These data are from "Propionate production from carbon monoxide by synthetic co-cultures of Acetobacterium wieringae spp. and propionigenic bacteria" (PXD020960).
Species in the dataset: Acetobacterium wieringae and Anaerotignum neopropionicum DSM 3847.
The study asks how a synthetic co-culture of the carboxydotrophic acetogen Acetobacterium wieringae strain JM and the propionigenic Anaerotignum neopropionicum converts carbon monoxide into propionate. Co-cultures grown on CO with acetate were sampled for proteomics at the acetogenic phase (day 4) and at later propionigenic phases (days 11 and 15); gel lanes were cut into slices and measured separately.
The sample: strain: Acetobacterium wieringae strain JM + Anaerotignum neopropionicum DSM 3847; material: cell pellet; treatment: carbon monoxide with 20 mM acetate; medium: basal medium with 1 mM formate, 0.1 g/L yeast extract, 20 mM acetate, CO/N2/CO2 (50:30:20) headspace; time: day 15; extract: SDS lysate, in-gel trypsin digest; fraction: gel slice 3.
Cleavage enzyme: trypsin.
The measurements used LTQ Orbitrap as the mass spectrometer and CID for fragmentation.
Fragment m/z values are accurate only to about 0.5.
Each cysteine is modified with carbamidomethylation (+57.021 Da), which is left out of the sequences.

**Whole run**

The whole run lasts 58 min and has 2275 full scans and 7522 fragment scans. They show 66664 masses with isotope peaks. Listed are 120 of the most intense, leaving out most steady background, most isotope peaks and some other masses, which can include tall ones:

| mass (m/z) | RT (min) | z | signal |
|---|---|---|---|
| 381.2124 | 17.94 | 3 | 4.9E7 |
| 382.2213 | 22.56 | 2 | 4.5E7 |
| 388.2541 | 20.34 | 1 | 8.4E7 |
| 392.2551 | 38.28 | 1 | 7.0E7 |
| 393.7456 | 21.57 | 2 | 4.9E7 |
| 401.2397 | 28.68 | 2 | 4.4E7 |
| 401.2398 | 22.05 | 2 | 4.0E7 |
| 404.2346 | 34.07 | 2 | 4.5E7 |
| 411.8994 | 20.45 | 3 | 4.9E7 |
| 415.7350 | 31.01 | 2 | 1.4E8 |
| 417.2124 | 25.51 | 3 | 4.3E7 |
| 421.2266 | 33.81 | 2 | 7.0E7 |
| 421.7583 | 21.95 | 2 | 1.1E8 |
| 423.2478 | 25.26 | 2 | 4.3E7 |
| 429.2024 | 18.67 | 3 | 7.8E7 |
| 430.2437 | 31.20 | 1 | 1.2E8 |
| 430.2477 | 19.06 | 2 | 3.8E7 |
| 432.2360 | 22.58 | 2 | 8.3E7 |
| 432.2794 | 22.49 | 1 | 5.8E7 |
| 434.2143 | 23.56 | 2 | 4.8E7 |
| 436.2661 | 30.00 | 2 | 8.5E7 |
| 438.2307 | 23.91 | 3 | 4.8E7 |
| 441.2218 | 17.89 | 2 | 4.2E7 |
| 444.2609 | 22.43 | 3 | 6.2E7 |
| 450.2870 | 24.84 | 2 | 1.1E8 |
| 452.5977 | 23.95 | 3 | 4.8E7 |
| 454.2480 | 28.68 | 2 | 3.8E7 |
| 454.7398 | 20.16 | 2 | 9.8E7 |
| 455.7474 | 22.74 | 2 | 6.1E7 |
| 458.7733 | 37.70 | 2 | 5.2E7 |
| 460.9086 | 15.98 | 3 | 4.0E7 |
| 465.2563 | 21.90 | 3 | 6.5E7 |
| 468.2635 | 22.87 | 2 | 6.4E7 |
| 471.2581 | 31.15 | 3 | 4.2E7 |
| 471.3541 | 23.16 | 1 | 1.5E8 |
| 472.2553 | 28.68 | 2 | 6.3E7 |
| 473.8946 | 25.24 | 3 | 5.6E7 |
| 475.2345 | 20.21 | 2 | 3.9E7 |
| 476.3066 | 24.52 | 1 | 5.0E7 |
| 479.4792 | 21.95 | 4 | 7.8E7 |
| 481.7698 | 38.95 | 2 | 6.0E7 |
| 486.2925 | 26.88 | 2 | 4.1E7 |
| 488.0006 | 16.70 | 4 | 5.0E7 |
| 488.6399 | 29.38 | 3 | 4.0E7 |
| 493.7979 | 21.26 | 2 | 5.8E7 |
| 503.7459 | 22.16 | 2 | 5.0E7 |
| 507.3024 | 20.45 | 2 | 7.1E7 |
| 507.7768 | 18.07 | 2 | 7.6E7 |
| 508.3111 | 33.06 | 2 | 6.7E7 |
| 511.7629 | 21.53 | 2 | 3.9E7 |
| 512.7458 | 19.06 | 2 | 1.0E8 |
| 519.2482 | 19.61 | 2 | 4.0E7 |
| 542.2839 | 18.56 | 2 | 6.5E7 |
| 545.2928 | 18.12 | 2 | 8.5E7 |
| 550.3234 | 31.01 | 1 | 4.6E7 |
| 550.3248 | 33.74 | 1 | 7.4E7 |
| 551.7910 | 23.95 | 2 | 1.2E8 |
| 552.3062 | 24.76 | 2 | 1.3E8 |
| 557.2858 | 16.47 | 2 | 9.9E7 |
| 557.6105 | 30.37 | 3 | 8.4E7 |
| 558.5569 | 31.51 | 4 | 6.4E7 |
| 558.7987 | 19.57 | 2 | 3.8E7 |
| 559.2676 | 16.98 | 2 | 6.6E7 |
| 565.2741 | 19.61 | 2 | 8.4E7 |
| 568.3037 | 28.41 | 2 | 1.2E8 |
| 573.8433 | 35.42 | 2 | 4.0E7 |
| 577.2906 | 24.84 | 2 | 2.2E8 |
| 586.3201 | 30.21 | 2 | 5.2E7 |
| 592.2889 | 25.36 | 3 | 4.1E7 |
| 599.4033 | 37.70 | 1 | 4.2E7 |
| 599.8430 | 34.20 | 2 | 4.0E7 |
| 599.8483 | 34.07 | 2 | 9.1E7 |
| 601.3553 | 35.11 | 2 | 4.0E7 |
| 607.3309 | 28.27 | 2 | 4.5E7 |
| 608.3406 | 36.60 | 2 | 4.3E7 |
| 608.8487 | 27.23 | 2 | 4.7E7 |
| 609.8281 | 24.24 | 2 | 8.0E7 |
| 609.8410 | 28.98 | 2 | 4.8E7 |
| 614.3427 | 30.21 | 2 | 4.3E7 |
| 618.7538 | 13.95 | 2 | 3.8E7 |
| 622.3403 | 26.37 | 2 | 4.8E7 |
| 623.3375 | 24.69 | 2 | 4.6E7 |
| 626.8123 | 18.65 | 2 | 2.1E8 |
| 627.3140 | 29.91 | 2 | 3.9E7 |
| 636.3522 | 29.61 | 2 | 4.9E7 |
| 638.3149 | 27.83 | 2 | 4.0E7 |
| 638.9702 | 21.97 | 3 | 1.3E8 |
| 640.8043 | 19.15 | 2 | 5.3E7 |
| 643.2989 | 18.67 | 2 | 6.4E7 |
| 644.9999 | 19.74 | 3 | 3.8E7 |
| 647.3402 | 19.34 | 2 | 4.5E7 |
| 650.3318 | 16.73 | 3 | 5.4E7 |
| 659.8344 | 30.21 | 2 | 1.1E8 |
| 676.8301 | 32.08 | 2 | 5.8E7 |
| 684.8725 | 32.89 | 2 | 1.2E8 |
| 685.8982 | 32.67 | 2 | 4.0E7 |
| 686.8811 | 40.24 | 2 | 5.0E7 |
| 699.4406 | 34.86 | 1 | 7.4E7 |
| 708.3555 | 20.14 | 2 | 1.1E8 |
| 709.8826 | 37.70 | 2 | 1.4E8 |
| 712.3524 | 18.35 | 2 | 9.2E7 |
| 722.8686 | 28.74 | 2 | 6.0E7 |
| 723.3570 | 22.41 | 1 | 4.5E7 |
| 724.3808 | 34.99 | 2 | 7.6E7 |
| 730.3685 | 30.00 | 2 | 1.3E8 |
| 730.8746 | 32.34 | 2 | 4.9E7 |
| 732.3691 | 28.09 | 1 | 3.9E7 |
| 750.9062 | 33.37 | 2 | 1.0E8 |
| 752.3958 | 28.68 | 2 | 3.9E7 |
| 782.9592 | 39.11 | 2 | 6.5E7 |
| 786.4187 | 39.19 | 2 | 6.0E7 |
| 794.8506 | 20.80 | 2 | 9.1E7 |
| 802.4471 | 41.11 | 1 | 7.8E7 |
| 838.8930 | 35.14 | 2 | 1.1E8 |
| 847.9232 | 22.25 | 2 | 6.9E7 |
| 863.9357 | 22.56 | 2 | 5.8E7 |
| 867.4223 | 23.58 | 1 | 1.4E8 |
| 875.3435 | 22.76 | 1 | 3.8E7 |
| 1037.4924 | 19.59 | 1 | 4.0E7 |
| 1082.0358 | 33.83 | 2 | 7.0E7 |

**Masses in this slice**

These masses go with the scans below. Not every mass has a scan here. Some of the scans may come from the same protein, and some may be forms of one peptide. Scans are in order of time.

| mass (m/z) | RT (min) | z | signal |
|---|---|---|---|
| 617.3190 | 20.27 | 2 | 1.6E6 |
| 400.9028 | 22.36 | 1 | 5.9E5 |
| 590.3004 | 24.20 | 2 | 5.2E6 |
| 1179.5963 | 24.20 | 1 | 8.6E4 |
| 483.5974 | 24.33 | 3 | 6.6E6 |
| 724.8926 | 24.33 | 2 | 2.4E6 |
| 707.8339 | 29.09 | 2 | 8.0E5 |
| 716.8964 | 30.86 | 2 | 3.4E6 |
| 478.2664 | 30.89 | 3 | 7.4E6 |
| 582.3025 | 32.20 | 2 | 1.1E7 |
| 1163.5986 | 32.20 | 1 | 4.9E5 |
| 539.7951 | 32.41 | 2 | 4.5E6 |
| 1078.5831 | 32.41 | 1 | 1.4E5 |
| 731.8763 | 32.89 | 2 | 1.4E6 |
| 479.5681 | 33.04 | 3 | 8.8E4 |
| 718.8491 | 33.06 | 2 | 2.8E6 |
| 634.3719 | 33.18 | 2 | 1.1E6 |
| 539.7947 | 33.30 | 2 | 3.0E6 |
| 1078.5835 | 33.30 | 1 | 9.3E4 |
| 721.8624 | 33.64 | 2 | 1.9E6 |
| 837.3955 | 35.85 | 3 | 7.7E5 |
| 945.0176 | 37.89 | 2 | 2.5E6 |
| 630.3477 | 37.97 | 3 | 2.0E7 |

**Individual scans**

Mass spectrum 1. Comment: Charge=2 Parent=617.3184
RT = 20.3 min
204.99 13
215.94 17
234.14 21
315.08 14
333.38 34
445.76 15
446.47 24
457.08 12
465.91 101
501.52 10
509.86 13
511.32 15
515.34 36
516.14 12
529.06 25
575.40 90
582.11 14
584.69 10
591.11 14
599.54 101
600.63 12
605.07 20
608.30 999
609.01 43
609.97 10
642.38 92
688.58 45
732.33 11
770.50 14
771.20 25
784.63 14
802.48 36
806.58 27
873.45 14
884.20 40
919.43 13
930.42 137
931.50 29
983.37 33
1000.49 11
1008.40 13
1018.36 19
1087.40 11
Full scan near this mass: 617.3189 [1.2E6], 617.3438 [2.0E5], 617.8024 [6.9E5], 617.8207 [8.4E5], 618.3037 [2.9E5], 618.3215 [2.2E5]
Matched peaks:
* 234.14 = y2 +SK
* 333.38 = y3 +V
* 446.47 = y4 +I
* 575.40 = y5 +E
* 688.58 = y6 +I
* 802.48 = y7 +N
* 529.06 = b5-NH3
* 642.38 = b6-NH3
* 771.20 = b7-NH3
* 983.37 = b9-NH3
* 608.30 = prec-H2O^2
Putative IDs:
- QSSENIEIVSK (prob. 99%)
From: FeS cluster assembly protein SufB (sufB, A0A1F2PK96, Acetobacterium wieringae)

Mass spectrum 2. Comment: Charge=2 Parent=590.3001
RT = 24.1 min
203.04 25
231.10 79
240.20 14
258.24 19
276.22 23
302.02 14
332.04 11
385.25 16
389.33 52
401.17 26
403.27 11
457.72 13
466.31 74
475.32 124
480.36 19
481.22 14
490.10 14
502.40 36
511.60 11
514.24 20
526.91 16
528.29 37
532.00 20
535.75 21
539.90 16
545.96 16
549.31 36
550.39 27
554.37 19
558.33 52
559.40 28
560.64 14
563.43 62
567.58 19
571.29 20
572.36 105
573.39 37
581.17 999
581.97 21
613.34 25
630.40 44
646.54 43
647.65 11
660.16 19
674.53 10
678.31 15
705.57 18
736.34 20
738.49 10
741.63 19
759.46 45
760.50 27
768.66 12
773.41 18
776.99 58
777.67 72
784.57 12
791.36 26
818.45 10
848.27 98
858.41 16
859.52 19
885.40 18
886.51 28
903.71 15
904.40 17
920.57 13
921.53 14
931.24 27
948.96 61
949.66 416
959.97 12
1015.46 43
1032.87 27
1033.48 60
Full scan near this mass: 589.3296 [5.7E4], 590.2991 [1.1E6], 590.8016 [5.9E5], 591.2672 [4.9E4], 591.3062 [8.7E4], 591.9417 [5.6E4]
Matched peaks:
* 276.22 = y2 +EK
* 389.33 = y3 +L
* 502.40 = y4 +L
* 630.40 = y5 +Q
* 848.27 = y7 +AM[Oxidation]
* 949.66 = y8 +T
* 475.32 = y8^2
* 231.10 = b2 +TE
* 791.36 = b7
* 1033.48 = b9 +LE
* 613.34 = y5-NH3
* 759.46 = y6-H2O
* 886.51 = b8-H2O
* 1015.46 = b9-H2O
* 203.04 = a2
* 581.17 = prec-H2O^2
Putative IDs:
- TETAM[Oxidation]QLLEK (prob. 99%)
From: Hydroxyethylthiazole kinase (thiM, A0A136WI48, Anaerotignum neopropionicum)

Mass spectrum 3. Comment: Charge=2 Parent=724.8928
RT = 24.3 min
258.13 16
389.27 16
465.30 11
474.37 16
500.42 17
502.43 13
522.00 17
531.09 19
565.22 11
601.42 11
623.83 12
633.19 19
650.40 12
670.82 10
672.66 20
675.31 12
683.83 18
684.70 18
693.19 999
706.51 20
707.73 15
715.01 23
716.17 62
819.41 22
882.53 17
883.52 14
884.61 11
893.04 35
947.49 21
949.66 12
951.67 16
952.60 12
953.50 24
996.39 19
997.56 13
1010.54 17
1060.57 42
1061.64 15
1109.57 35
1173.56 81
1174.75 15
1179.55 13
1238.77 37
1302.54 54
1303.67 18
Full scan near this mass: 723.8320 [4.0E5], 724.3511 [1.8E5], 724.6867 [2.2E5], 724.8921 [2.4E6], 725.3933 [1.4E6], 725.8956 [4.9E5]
Matched peaks:
* 819.41 = b7
* 947.49 = b8 +Q
* 1173.56 = b10 +LL
* 1302.54 = b11 +E
* 716.17 = prec-H2O^2
* 1174.75 = b10 M+1
* 1303.67 = b11 M+1
Putative IDs:
- LRTETAM[Oxidation]QLLEK (prob. 99%)
From: Hydroxyethylthiazole kinase (thiM, A0A136WI48, Anaerotignum neopropionicum)

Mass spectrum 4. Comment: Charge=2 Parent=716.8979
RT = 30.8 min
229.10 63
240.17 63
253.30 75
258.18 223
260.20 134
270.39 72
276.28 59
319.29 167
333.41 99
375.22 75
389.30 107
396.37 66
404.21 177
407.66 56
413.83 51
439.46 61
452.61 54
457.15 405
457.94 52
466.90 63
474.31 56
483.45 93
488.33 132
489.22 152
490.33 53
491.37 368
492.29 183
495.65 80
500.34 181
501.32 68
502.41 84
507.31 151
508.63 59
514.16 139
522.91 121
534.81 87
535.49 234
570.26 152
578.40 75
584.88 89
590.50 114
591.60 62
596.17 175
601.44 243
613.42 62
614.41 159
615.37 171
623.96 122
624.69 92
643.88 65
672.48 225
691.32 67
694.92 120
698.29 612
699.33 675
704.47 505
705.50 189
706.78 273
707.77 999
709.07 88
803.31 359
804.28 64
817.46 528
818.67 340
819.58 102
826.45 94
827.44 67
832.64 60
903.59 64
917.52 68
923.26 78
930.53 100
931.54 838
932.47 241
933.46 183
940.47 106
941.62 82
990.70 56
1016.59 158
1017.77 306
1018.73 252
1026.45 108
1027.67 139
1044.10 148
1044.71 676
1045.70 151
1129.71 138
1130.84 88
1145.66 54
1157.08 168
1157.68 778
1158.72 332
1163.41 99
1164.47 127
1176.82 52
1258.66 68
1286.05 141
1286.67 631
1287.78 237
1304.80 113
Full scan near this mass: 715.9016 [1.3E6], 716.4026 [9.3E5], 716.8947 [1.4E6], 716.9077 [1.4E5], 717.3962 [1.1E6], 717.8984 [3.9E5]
Against scan 3, the neutral mass is about 15.99 Da lighter. Shifted by that mass: that scan's b7 to 803.31, b8 to 931.54, b10 to 1157.68, b11 to 1286.67.
Matched peaks:
* 276.28 = y2 +EK
* 389.30 = y3 +L
* 502.41 = y4 +L
* 832.64 = y7 +AMQ
* 1163.41 = y10 +TET
* 270.39 = b2 +LR
* 500.34 = b4 +TE
* 601.44 = b5 +T
* 672.48 = b6 +A
* 803.31 = b7 +M
* 931.54 = b8 +Q
* 1044.71 = b9 +L
* 1157.68 = b10 +L
* 1286.67 = b11 +E
* 258.18 = y2-H2O
* 613.42 = y5-NH3
* 1145.66 = y10-H2O
* 253.30 = b2-NH3
* 483.45 = b4-NH3
* 1026.45 = b9-H2O
* 1027.67 = b9-NH3
* 903.59 = a8
* 1258.66 = a11
* 707.77 = prec-H2O^2
* 501.32 = b4 M+1
* 804.28 = b7 M+1
* 932.47 = b8 M+1
* 1045.70 = b9 M+1
* 1158.72 = b10 M+1
* 1287.78 = b11 M+1
Putative IDs:
- LRTETAMQLLEK (prob. 99%)
From: Hydroxyethylthiazole kinase (thiM, A0A136WI48, Anaerotignum neopropionicum)

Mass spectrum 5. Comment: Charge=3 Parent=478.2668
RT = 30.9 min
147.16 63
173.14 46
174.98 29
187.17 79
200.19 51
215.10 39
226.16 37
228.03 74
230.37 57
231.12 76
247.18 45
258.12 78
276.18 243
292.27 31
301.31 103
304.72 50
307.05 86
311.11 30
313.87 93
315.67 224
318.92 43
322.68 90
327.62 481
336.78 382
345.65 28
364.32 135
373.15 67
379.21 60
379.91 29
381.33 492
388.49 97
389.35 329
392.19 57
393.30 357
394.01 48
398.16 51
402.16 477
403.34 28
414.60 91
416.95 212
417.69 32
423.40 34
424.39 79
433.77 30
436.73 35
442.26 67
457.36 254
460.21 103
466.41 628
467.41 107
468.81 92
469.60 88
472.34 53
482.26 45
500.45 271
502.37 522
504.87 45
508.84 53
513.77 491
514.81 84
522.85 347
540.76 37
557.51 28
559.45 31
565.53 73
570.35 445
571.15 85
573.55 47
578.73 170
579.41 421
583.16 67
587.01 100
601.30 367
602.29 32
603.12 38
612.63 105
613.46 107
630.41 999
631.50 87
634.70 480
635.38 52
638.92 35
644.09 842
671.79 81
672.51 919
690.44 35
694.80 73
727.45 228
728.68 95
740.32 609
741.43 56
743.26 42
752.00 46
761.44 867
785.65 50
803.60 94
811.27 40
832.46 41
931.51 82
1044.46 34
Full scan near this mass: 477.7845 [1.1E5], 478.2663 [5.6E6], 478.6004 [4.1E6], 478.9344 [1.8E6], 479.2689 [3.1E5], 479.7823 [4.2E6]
The same neutral mass as scan 4, at another charge and at about the same time. The peaks in common include scan 4's b4, b5, b6, b8, y2, y3, y4 and y7.
Matched peaks:
* 147.16 = y1 +K
* 276.18 = y2 +E
* 389.35 = y3 +L
* 502.37 = y4 +L
* 630.41 = y5 +Q
* 315.67 = y5^2
* 761.44 = y6 +M
* 381.33 = y6^2
* 832.46 = y7 +A
* 416.95 = y7^2
* 500.45 = b4
* 601.30 = b5 +T
* 301.31 = b5^2
* 672.51 = b6 +A
* 336.78 = b6^2
* 402.16 = b7^2 +M
* 931.51 = b8 +Q
* 466.41 = b8^2
* 522.85 = b9^2 +L
* 579.41 = b10^2 +L
* 644.09 = b11^2 +E
* 613.46 = y5-NH3
* 482.26 = b4-H2O
* 393.30 = b7-H2O^2
* 457.36 = b8-H2O^2
* 513.77 = b9-H2O^2
* 570.35 = b10-H2O^2
* 602.29 = b5 M+1
* 631.50 = y5 M+1
Putative IDs:
- LRTETAMQLLEK (prob. 99%)
From: Hydroxyethylthiazole kinase (thiM, A0A136WI48, Anaerotignum neopropionicum)

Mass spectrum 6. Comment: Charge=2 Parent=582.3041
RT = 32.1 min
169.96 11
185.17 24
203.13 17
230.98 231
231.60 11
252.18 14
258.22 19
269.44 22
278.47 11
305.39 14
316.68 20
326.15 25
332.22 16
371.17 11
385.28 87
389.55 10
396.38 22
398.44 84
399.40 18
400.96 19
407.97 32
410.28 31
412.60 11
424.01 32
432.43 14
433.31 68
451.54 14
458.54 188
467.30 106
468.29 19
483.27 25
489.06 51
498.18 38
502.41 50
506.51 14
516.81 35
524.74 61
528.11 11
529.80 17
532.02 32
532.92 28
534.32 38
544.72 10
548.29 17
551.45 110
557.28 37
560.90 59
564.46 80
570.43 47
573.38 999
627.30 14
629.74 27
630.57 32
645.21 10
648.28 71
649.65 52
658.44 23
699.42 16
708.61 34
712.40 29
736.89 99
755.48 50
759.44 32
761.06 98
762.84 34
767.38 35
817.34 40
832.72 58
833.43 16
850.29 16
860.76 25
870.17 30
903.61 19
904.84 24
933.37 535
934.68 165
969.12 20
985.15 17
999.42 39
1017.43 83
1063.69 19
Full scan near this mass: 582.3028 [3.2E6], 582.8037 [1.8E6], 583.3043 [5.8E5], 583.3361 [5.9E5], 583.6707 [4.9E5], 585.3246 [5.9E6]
Against scan 2, the neutral mass is about 15.99 Da lighter. Recurring here: scan 2's b2 and y4. Shifted by that mass, divided by the ion's charge: that scan's b9 to 1017.43, y8 to 933.37, y8^2 to 467.30.
Matched peaks:
* 502.41 = y4
* 761.06 = y6 +MQ
* 933.37 = y8 +TA
* 467.30 = y8^2
* 230.98 = b2 +TE
* 534.32 = b5 +TAM
* 1017.43 = b9
* 385.28 = b4-H2O
* 999.42 = b9-H2O
* 573.38 = prec-H2O^2
Putative IDs:
- TETAMQLLEK (prob. 99%)
From: Hydroxyethylthiazole kinase (thiM, A0A136WI48, Anaerotignum neopropionicum)

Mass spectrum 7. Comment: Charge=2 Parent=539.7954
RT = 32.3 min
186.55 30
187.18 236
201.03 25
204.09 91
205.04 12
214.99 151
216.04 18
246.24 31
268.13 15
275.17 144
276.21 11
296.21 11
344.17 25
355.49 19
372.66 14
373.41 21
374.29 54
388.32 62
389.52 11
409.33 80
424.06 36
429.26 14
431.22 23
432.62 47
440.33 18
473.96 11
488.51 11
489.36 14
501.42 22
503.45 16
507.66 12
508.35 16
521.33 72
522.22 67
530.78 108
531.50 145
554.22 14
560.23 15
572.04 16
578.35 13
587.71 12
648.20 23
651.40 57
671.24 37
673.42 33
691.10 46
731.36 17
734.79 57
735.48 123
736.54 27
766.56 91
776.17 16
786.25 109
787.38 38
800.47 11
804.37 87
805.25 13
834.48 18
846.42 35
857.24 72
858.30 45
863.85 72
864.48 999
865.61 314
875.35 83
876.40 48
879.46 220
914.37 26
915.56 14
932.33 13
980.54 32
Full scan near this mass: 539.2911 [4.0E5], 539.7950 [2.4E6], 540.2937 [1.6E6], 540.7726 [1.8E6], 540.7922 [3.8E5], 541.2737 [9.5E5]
Matched peaks:
* 204.09 = y2 +GK
* 275.17 = y3 +A
* 388.32 = y4 +L
* 501.42 = y5 +L
* 735.48 = y7 +SM[Oxidation]
* 864.48 = y8 +E
* 214.99 = b2 +TI
* 344.17 = b3 +E
* 431.22 = b4 +S
* 804.37 = b7 +M[Oxidation]LL
* 875.35 = b8 +A
* 846.42 = y8-H2O
* 673.42 = b6-H2O
* 786.25 = b7-H2O
* 914.37 = b9-H2O
* 187.18 = a2 or y2-NH3
* 530.78 = prec-H2O^2
* 736.54 = y7 M+1
* 787.38 = b7-H2O M+1
* 805.25 = b7 M+1
* 865.61 = y8 M+1
* 876.40 = b8 M+1
* 915.56 = b9-H2O M+1
Putative IDs:
- TIESM[Oxidation]LLAGK (prob. 99%)
From: Hydroxyethylthiazole kinase (thiM, A0A136WI48, Anaerotignum neopropionicum)

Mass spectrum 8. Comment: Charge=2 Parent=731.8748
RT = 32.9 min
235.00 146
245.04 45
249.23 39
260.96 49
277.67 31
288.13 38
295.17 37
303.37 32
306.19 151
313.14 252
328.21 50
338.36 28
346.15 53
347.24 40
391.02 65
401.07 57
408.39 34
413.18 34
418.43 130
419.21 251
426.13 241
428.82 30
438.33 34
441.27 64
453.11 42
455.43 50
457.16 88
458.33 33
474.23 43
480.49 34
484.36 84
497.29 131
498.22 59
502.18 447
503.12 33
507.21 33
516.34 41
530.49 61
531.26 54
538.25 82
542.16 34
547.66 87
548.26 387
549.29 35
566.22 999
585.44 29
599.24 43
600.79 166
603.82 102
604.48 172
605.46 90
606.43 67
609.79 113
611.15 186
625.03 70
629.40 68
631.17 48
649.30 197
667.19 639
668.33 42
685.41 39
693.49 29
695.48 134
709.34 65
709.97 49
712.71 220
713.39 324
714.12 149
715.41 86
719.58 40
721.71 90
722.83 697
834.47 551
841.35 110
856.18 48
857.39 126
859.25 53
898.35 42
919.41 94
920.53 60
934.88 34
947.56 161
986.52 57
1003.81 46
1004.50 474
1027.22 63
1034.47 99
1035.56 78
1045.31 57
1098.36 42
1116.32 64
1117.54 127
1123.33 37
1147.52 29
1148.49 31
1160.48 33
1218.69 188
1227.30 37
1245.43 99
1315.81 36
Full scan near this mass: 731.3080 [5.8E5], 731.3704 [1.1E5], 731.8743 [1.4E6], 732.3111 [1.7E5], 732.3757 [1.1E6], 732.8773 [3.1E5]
Matched peaks:
* 418.43 = y4
* 604.48 = y6 +GE
* 834.47 = y8 +TE
* 947.56 = y9 +L
* 1004.50 = y10 +G
* 1117.54 = y11 +L
* 1218.69 = y12 +T
* 609.79 = y12^2
* 346.15 = b3 +LMT
* 516.34 = b5 +LG
* 629.40 = b6 +L
* 1245.43 = b12
* 715.41 = y7-H2O
* 986.52 = y10-H2O
* 328.21 = b3-H2O
* 441.27 = b4-H2O
* 722.83 = prec-H2O^2
* 605.46 = y6 M+1
Putative IDs:
- LMTLGLTEGEAEAK (prob. 99%)
From: FeS cluster assembly protein SufB (sufB, A0A1F2PK96, Acetobacterium wieringae)

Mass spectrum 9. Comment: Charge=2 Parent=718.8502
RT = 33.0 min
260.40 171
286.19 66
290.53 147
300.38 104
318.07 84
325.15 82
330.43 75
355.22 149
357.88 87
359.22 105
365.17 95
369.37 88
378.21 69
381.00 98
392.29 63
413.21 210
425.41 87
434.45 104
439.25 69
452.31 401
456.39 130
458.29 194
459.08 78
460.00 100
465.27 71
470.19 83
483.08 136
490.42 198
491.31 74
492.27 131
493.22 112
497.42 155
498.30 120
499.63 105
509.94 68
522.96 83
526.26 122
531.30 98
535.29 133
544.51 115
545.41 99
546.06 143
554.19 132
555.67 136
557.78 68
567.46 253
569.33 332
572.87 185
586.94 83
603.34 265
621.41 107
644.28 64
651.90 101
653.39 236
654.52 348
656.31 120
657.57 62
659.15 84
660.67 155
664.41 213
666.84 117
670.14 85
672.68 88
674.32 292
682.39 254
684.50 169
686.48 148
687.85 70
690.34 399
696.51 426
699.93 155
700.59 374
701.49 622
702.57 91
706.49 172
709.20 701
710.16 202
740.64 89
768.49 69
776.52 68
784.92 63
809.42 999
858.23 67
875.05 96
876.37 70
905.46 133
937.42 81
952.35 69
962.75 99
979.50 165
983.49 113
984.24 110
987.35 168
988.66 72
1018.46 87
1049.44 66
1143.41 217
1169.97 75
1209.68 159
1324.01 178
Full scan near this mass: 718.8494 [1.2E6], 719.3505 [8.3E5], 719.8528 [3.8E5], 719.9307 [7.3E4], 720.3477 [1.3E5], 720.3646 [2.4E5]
Matched peaks:
* 452.31 = y4
* 567.46 = y5 +D
* 696.51 = y6 +E
* 809.42 = y7 +I
* 979.50 = y9 +GI
* 490.42 = y9^2
* 1209.68 = y11 +DD
* 458.29 = b4
* 1143.41 = b11
* 325.15 = b3-H2O
* 497.42 = b5-H2O
Putative IDs:
- INDDGIIEDASFK (prob. 99%)
From: Iron-sulfur cluster assembly scaffold protein (iscU_1, A0A1F2PHE5, Acetobacterium wieringae)

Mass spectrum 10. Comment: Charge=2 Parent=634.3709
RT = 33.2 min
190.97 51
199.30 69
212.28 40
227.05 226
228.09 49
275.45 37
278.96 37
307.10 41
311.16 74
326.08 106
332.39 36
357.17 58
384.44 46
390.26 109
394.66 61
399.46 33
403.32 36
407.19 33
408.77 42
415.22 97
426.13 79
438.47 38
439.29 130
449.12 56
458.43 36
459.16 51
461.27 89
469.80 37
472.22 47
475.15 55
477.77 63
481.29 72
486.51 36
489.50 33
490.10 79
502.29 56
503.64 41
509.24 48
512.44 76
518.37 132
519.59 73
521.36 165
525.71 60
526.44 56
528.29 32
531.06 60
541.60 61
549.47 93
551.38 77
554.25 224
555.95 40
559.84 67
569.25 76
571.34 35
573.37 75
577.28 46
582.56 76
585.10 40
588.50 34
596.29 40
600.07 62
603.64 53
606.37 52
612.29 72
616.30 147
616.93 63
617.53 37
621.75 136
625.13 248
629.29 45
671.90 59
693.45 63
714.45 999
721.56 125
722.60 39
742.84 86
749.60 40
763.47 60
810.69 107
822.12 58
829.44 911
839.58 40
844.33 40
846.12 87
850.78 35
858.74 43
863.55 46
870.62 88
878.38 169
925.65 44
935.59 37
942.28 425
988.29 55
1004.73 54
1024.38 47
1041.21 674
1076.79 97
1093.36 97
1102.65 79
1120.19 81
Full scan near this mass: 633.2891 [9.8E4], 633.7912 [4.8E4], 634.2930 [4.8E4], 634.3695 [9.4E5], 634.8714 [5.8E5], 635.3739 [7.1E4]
Matched peaks:
* 390.26 = y4
* 461.27 = y5 +A
* 518.37 = y6 +G
* 714.45 = y8 +PV
* 829.44 = y9 +D
* 415.22 = y9^2
* 942.28 = y10 +L
* 1041.21 = y11 +V
* 521.36 = y11^2
* 227.05 = b2 +II
* 326.08 = b3 +V
* 439.29 = b4 +L
* 554.25 = b5 +D
* 878.38 = b9
* 935.59 = b10 +G
* 1093.36 = b12 +AS
* 625.13 = prec-H2O^2
Putative IDs:
- IIVLDPVGAGASR (prob. 99%)
From: Hydroxyethylthiazole kinase (thiM, A0A136WI48, Anaerotignum neopropionicum)

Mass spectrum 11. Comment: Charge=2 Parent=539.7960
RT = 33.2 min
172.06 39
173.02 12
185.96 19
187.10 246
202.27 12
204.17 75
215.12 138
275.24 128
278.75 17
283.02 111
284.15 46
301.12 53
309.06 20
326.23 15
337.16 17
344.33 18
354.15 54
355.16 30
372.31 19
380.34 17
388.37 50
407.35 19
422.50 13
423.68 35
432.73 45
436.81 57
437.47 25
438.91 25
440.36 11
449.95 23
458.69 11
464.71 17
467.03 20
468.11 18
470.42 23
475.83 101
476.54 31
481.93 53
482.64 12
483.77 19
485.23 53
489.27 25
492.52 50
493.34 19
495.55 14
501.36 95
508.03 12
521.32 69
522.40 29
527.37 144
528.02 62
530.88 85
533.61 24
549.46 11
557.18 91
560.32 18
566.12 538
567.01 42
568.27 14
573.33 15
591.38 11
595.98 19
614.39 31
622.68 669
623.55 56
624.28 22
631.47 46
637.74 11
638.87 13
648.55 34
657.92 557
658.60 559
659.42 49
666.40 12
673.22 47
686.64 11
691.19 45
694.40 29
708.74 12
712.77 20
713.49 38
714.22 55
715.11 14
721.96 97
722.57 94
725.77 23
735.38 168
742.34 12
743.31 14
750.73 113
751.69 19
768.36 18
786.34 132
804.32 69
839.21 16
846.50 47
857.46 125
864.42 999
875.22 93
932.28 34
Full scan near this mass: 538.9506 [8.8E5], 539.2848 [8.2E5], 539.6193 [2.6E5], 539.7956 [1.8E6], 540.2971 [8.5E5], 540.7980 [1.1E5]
Same precursor as scan 7. Shared peaks include scan 7's b2, b7, y2, y3, y4, y5, y7 and y8.
Matched peaks:
* 204.17 = y2 +GK
* 275.24 = y3 +A
* 388.37 = y4 +L
* 501.36 = y5 +L
* 735.38 = y7 +SM[Oxidation]
* 864.42 = y8 +E
* 432.73 = y8^2
* 489.27 = y9^2 +I
* 215.12 = b2 +TI
* 804.32 = b7
* 846.50 = y8-H2O
* 673.22 = b6-H2O
* 786.34 = b7-H2O
* 857.46 = b8-H2O
* 187.10 = a2 or y2-NH3
* 530.88 = prec-H2O^2
Putative IDs:
- TIESM[Oxidation]LLAGK (prob. 99%)
From: Hydroxyethylthiazole kinase (thiM, A0A136WI48, Anaerotignum neopropionicum)

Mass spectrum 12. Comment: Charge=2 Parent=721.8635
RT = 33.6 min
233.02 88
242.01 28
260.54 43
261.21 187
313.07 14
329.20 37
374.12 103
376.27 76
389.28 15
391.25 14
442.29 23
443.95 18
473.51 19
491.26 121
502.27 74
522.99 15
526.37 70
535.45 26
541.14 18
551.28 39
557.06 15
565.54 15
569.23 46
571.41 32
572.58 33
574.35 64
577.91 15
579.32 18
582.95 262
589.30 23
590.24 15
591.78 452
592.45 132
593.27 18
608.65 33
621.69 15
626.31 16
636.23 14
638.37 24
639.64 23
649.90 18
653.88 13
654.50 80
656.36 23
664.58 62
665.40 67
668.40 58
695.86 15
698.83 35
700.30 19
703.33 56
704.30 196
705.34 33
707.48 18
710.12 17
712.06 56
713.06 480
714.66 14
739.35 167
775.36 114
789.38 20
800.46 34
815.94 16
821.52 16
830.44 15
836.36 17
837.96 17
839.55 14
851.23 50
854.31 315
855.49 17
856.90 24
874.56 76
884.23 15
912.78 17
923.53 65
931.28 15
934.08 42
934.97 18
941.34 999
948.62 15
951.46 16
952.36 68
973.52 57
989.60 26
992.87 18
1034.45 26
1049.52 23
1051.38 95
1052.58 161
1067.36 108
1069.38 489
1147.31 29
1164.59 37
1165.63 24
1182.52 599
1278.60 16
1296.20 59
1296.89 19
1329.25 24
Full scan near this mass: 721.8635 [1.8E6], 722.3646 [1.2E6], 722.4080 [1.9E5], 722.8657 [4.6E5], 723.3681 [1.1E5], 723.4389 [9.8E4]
Matched peaks:
* 376.27 = y3 +TQK
* 491.26 = y4 +D
* 592.45 = y5 +T
* 739.35 = y6 +F
* 854.31 = y7 +D
* 941.34 = y8 +S
* 1069.38 = y9 +Q
* 1182.52 = y10 +L
* 591.78 = y10^2
* 665.40 = y11^2 +F
* 261.21 = b2 +IF
* 374.12 = b3 +L
* 502.27 = b4 +Q
* 589.30 = b5 +S
* 704.30 = b6 +D
* 851.23 = b7 +F
* 952.36 = b8 +T
* 1067.36 = b9 +D
* 574.35 = y5-H2O
* 1051.38 = y9-H2O
* 1164.59 = y10-H2O
* 582.95 = y10-H2O^2
* 571.41 = b5-H2O
* 1049.52 = b9-H2O
* 233.02 = a2
* 713.06 = prec-H2O^2
* 593.27 = y5 M+1
* 705.34 = b6 M+1
* 855.49 = y7 M+1
Putative IDs:
- IFLQSDFTDTQK (prob. 99%)
From: Cell division protein FtsX (ftsX, A0A1F2PFV4, Acetobacterium wieringae)

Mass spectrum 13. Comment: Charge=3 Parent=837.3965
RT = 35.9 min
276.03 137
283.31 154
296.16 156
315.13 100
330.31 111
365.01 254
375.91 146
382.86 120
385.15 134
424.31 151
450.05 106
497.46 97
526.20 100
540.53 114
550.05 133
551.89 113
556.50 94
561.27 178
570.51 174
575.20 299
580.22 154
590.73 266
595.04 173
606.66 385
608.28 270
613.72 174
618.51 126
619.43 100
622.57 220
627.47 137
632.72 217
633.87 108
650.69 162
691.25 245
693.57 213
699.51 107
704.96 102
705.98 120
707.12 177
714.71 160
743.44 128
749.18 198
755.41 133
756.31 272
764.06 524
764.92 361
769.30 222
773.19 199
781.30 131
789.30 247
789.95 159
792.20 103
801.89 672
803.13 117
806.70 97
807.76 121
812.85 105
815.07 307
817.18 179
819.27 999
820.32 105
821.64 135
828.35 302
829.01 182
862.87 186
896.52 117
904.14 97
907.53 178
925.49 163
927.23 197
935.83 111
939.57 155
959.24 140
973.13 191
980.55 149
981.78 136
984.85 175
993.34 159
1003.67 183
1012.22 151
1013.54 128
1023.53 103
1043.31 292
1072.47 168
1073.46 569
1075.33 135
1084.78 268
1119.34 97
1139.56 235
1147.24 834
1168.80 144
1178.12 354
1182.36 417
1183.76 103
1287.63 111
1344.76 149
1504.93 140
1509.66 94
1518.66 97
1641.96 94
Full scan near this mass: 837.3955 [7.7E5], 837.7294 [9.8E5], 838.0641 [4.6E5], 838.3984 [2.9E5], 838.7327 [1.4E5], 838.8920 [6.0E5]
Matched peaks:
* 606.66 = y10^2
* 699.51 = y12^2 +EG
* 1084.78 = y19^2
* 650.69 = b13^2
* 764.06 = b15^2 +NL
* 1641.96 = b16 +D
* 821.64 = b16^2
* 1073.46 = b20^2
* 1147.24 = b21^2 +F
* 1182.36 = b22^2 +A
Putative IDs:
- GVDADLADRVTEGNLDEM[Oxidation]VEFAK (prob. 35%)
From: Hydroxyethylthiazole kinase (thiM, A0A136WI48, Anaerotignum neopropionicum), if the peptide is right

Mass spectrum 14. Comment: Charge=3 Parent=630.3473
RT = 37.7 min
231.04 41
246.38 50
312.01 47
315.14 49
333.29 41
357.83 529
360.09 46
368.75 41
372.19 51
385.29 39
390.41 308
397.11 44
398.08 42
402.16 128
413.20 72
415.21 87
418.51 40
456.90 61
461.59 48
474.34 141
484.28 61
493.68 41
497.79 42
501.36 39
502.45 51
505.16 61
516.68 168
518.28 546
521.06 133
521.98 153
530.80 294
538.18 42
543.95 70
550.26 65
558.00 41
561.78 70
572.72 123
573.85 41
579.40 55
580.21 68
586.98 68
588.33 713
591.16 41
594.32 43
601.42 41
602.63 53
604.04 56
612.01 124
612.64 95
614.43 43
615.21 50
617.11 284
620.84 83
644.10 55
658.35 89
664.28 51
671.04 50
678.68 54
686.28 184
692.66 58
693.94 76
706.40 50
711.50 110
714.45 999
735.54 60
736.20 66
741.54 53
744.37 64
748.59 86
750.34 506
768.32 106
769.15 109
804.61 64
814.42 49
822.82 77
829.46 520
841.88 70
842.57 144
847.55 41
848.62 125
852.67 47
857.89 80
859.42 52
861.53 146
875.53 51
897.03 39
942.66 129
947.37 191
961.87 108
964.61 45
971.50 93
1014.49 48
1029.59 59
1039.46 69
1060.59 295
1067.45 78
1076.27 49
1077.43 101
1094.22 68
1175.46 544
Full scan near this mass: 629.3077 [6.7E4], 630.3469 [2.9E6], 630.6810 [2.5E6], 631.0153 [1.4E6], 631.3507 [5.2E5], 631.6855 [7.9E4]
Against scan 10, this peptide measures about 621.29 Da heavier. The peaks in common include that scan's y4, y6, y8, y9, y9^2 and y10. Moved by the same mass: that scan's b2 to 848.62 (b8 here), b3 to 947.37 (b9 here), b4 to 1060.59 (b10 here), b5 to 1175.46 (b11 here).
Matched peaks:
* 333.29 = y3 +ASR
* 390.41 = y4 +G
* 518.28 = y6 +GA
* 617.11 = y7 +V
* 714.45 = y8 +P
* 357.83 = y8^2
* 829.46 = y9 +D
* 415.21 = y9^2
* 942.66 = y10 +L
* 852.67 = y17^2
* 735.54 = b7
* 848.62 = b8 +I
* 947.37 = b9 +V
* 474.34 = b9^2
* 1060.59 = b10 +L
* 530.80 = b10^2
* 1175.46 = b11 +D
* 588.33 = b11^2
* 686.28 = b13^2 +PV
* 750.34 = b15^2 +GA
* 857.89 = b18^2 +GAS
* 372.19 = y4-H2O
Putative IDs:
- ANELGHIIVLDPVGAGASR (prob. 99%)
From: Hydroxyethylthiazole kinase (thiM, A0A136WI48, Anaerotignum neopropionicum)

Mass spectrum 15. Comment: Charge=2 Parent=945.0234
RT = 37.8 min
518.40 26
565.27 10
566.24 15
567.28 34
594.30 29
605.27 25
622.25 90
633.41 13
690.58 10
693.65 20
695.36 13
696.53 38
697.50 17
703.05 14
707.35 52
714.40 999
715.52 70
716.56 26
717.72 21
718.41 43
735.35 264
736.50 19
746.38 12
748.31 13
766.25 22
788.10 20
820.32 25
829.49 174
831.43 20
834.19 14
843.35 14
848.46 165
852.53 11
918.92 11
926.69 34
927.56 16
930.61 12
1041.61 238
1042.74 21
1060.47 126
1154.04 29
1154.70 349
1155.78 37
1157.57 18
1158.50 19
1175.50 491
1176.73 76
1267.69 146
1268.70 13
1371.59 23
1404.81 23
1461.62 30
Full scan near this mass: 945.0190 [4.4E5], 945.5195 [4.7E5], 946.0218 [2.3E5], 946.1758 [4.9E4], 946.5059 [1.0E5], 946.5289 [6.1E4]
The same neutral mass as scan 14, at another charge and at about the same time. Shared peaks include that scan's b7, b8, b10, b11, y6, y8 and y9.
Matched peaks:
* 518.40 = y6
* 714.40 = y8 +PV
* 829.49 = y9 +D
* 1041.61 = y11 +VL
* 1154.70 = y12 +I
* 1267.69 = y13 +I
* 1404.81 = y14 +H
* 1461.62 = y15 +G
* 788.10 = y16^2 +L
* 622.25 = b6
* 735.35 = b7 +I
* 848.46 = b8 +I
* 1060.47 = b10 +VL
* 1175.50 = b11 +D
* 1371.59 = b13 +PV
* 696.53 = y8-H2O
* 605.27 = b6-NH3
* 718.41 = b7-NH3
* 594.30 = a6
* 707.35 = a7
* 820.32 = a8
* 697.50 = y8-H2O M+1
* 715.52 = y8 M+1
* 736.50 = b7 M+1
* 1155.78 = y12 M+1
* 1268.70 = y13 M+1
Putative IDs:
- ANELGHIIVLDPVGAGASR (prob. 99%)
From: Hydroxyethylthiazole kinase (thiM, A0A136WI48, Anaerotignum neopropionicum)

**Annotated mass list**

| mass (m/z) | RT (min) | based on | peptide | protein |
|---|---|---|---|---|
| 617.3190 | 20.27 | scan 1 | QSSENIEIVSK | sufB |
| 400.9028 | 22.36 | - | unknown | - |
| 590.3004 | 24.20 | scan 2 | TETAM[Oxidation]QLLEK | thiM |
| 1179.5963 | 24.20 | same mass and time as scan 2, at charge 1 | TETAM[Oxidation]QLLEK | thiM |
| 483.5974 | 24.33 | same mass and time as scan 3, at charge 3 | LRTETAM[Oxidation]QLLEK | thiM |
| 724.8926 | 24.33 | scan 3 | LRTETAM[Oxidation]QLLEK | thiM |
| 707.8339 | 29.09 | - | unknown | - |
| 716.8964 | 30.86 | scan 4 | LRTETAMQLLEK | thiM |
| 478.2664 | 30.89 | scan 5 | LRTETAMQLLEK | thiM |
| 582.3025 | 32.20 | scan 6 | TETAMQLLEK | thiM |
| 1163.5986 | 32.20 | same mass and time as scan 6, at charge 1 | TETAMQLLEK | thiM |
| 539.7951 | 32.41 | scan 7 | TIESM[Oxidation]LLAGK | thiM |
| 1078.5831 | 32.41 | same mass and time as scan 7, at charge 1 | TIESM[Oxidation]LLAGK | thiM |
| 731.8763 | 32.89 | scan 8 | LMTLGLTEGEAEAK | sufB |
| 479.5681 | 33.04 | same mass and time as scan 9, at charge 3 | INDDGIIEDASFK | Iron-sulfur cluster assembly scaffold protein (A0A1F2PHE5) |
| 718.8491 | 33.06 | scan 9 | INDDGIIEDASFK | Iron-sulfur cluster assembly scaffold protein (A0A1F2PHE5) |
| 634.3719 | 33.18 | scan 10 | IIVLDPVGAGASR | thiM |
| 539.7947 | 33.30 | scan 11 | TIESM[Oxidation]LLAGK | thiM |
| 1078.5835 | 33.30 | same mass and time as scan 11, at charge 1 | TIESM[Oxidation]LLAGK | thiM |
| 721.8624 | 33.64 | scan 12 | IFLQSDFTDTQK | ftsX |
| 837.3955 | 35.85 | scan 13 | GVDADLADRVTEGNLDEM[Oxidation]VEFAK (only a guess) | thiM, if the peptide is right |
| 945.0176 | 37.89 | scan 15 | ANELGHIIVLDPVGAGASR | thiM |
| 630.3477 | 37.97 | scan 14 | ANELGHIIVLDPVGAGASR | thiM |

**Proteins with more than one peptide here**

- Scans 1 and 8: 2 peptides of FeS cluster assembly protein SufB (sufB, A0A1F2PK96, Acetobacterium wieringae). These scans cover residues 35-45 and 286-299 of its 306 residues.
- Scans 2, 3, 4, 5, 6, 7, 10, 11, 14 and 15: 5 peptides of Hydroxyethylthiazole kinase (thiM, A0A136WI48, Anaerotignum neopropionicum). These scans cover residues 69-78 and 80-110 of its 275 residues. Scan 13 may belong here too.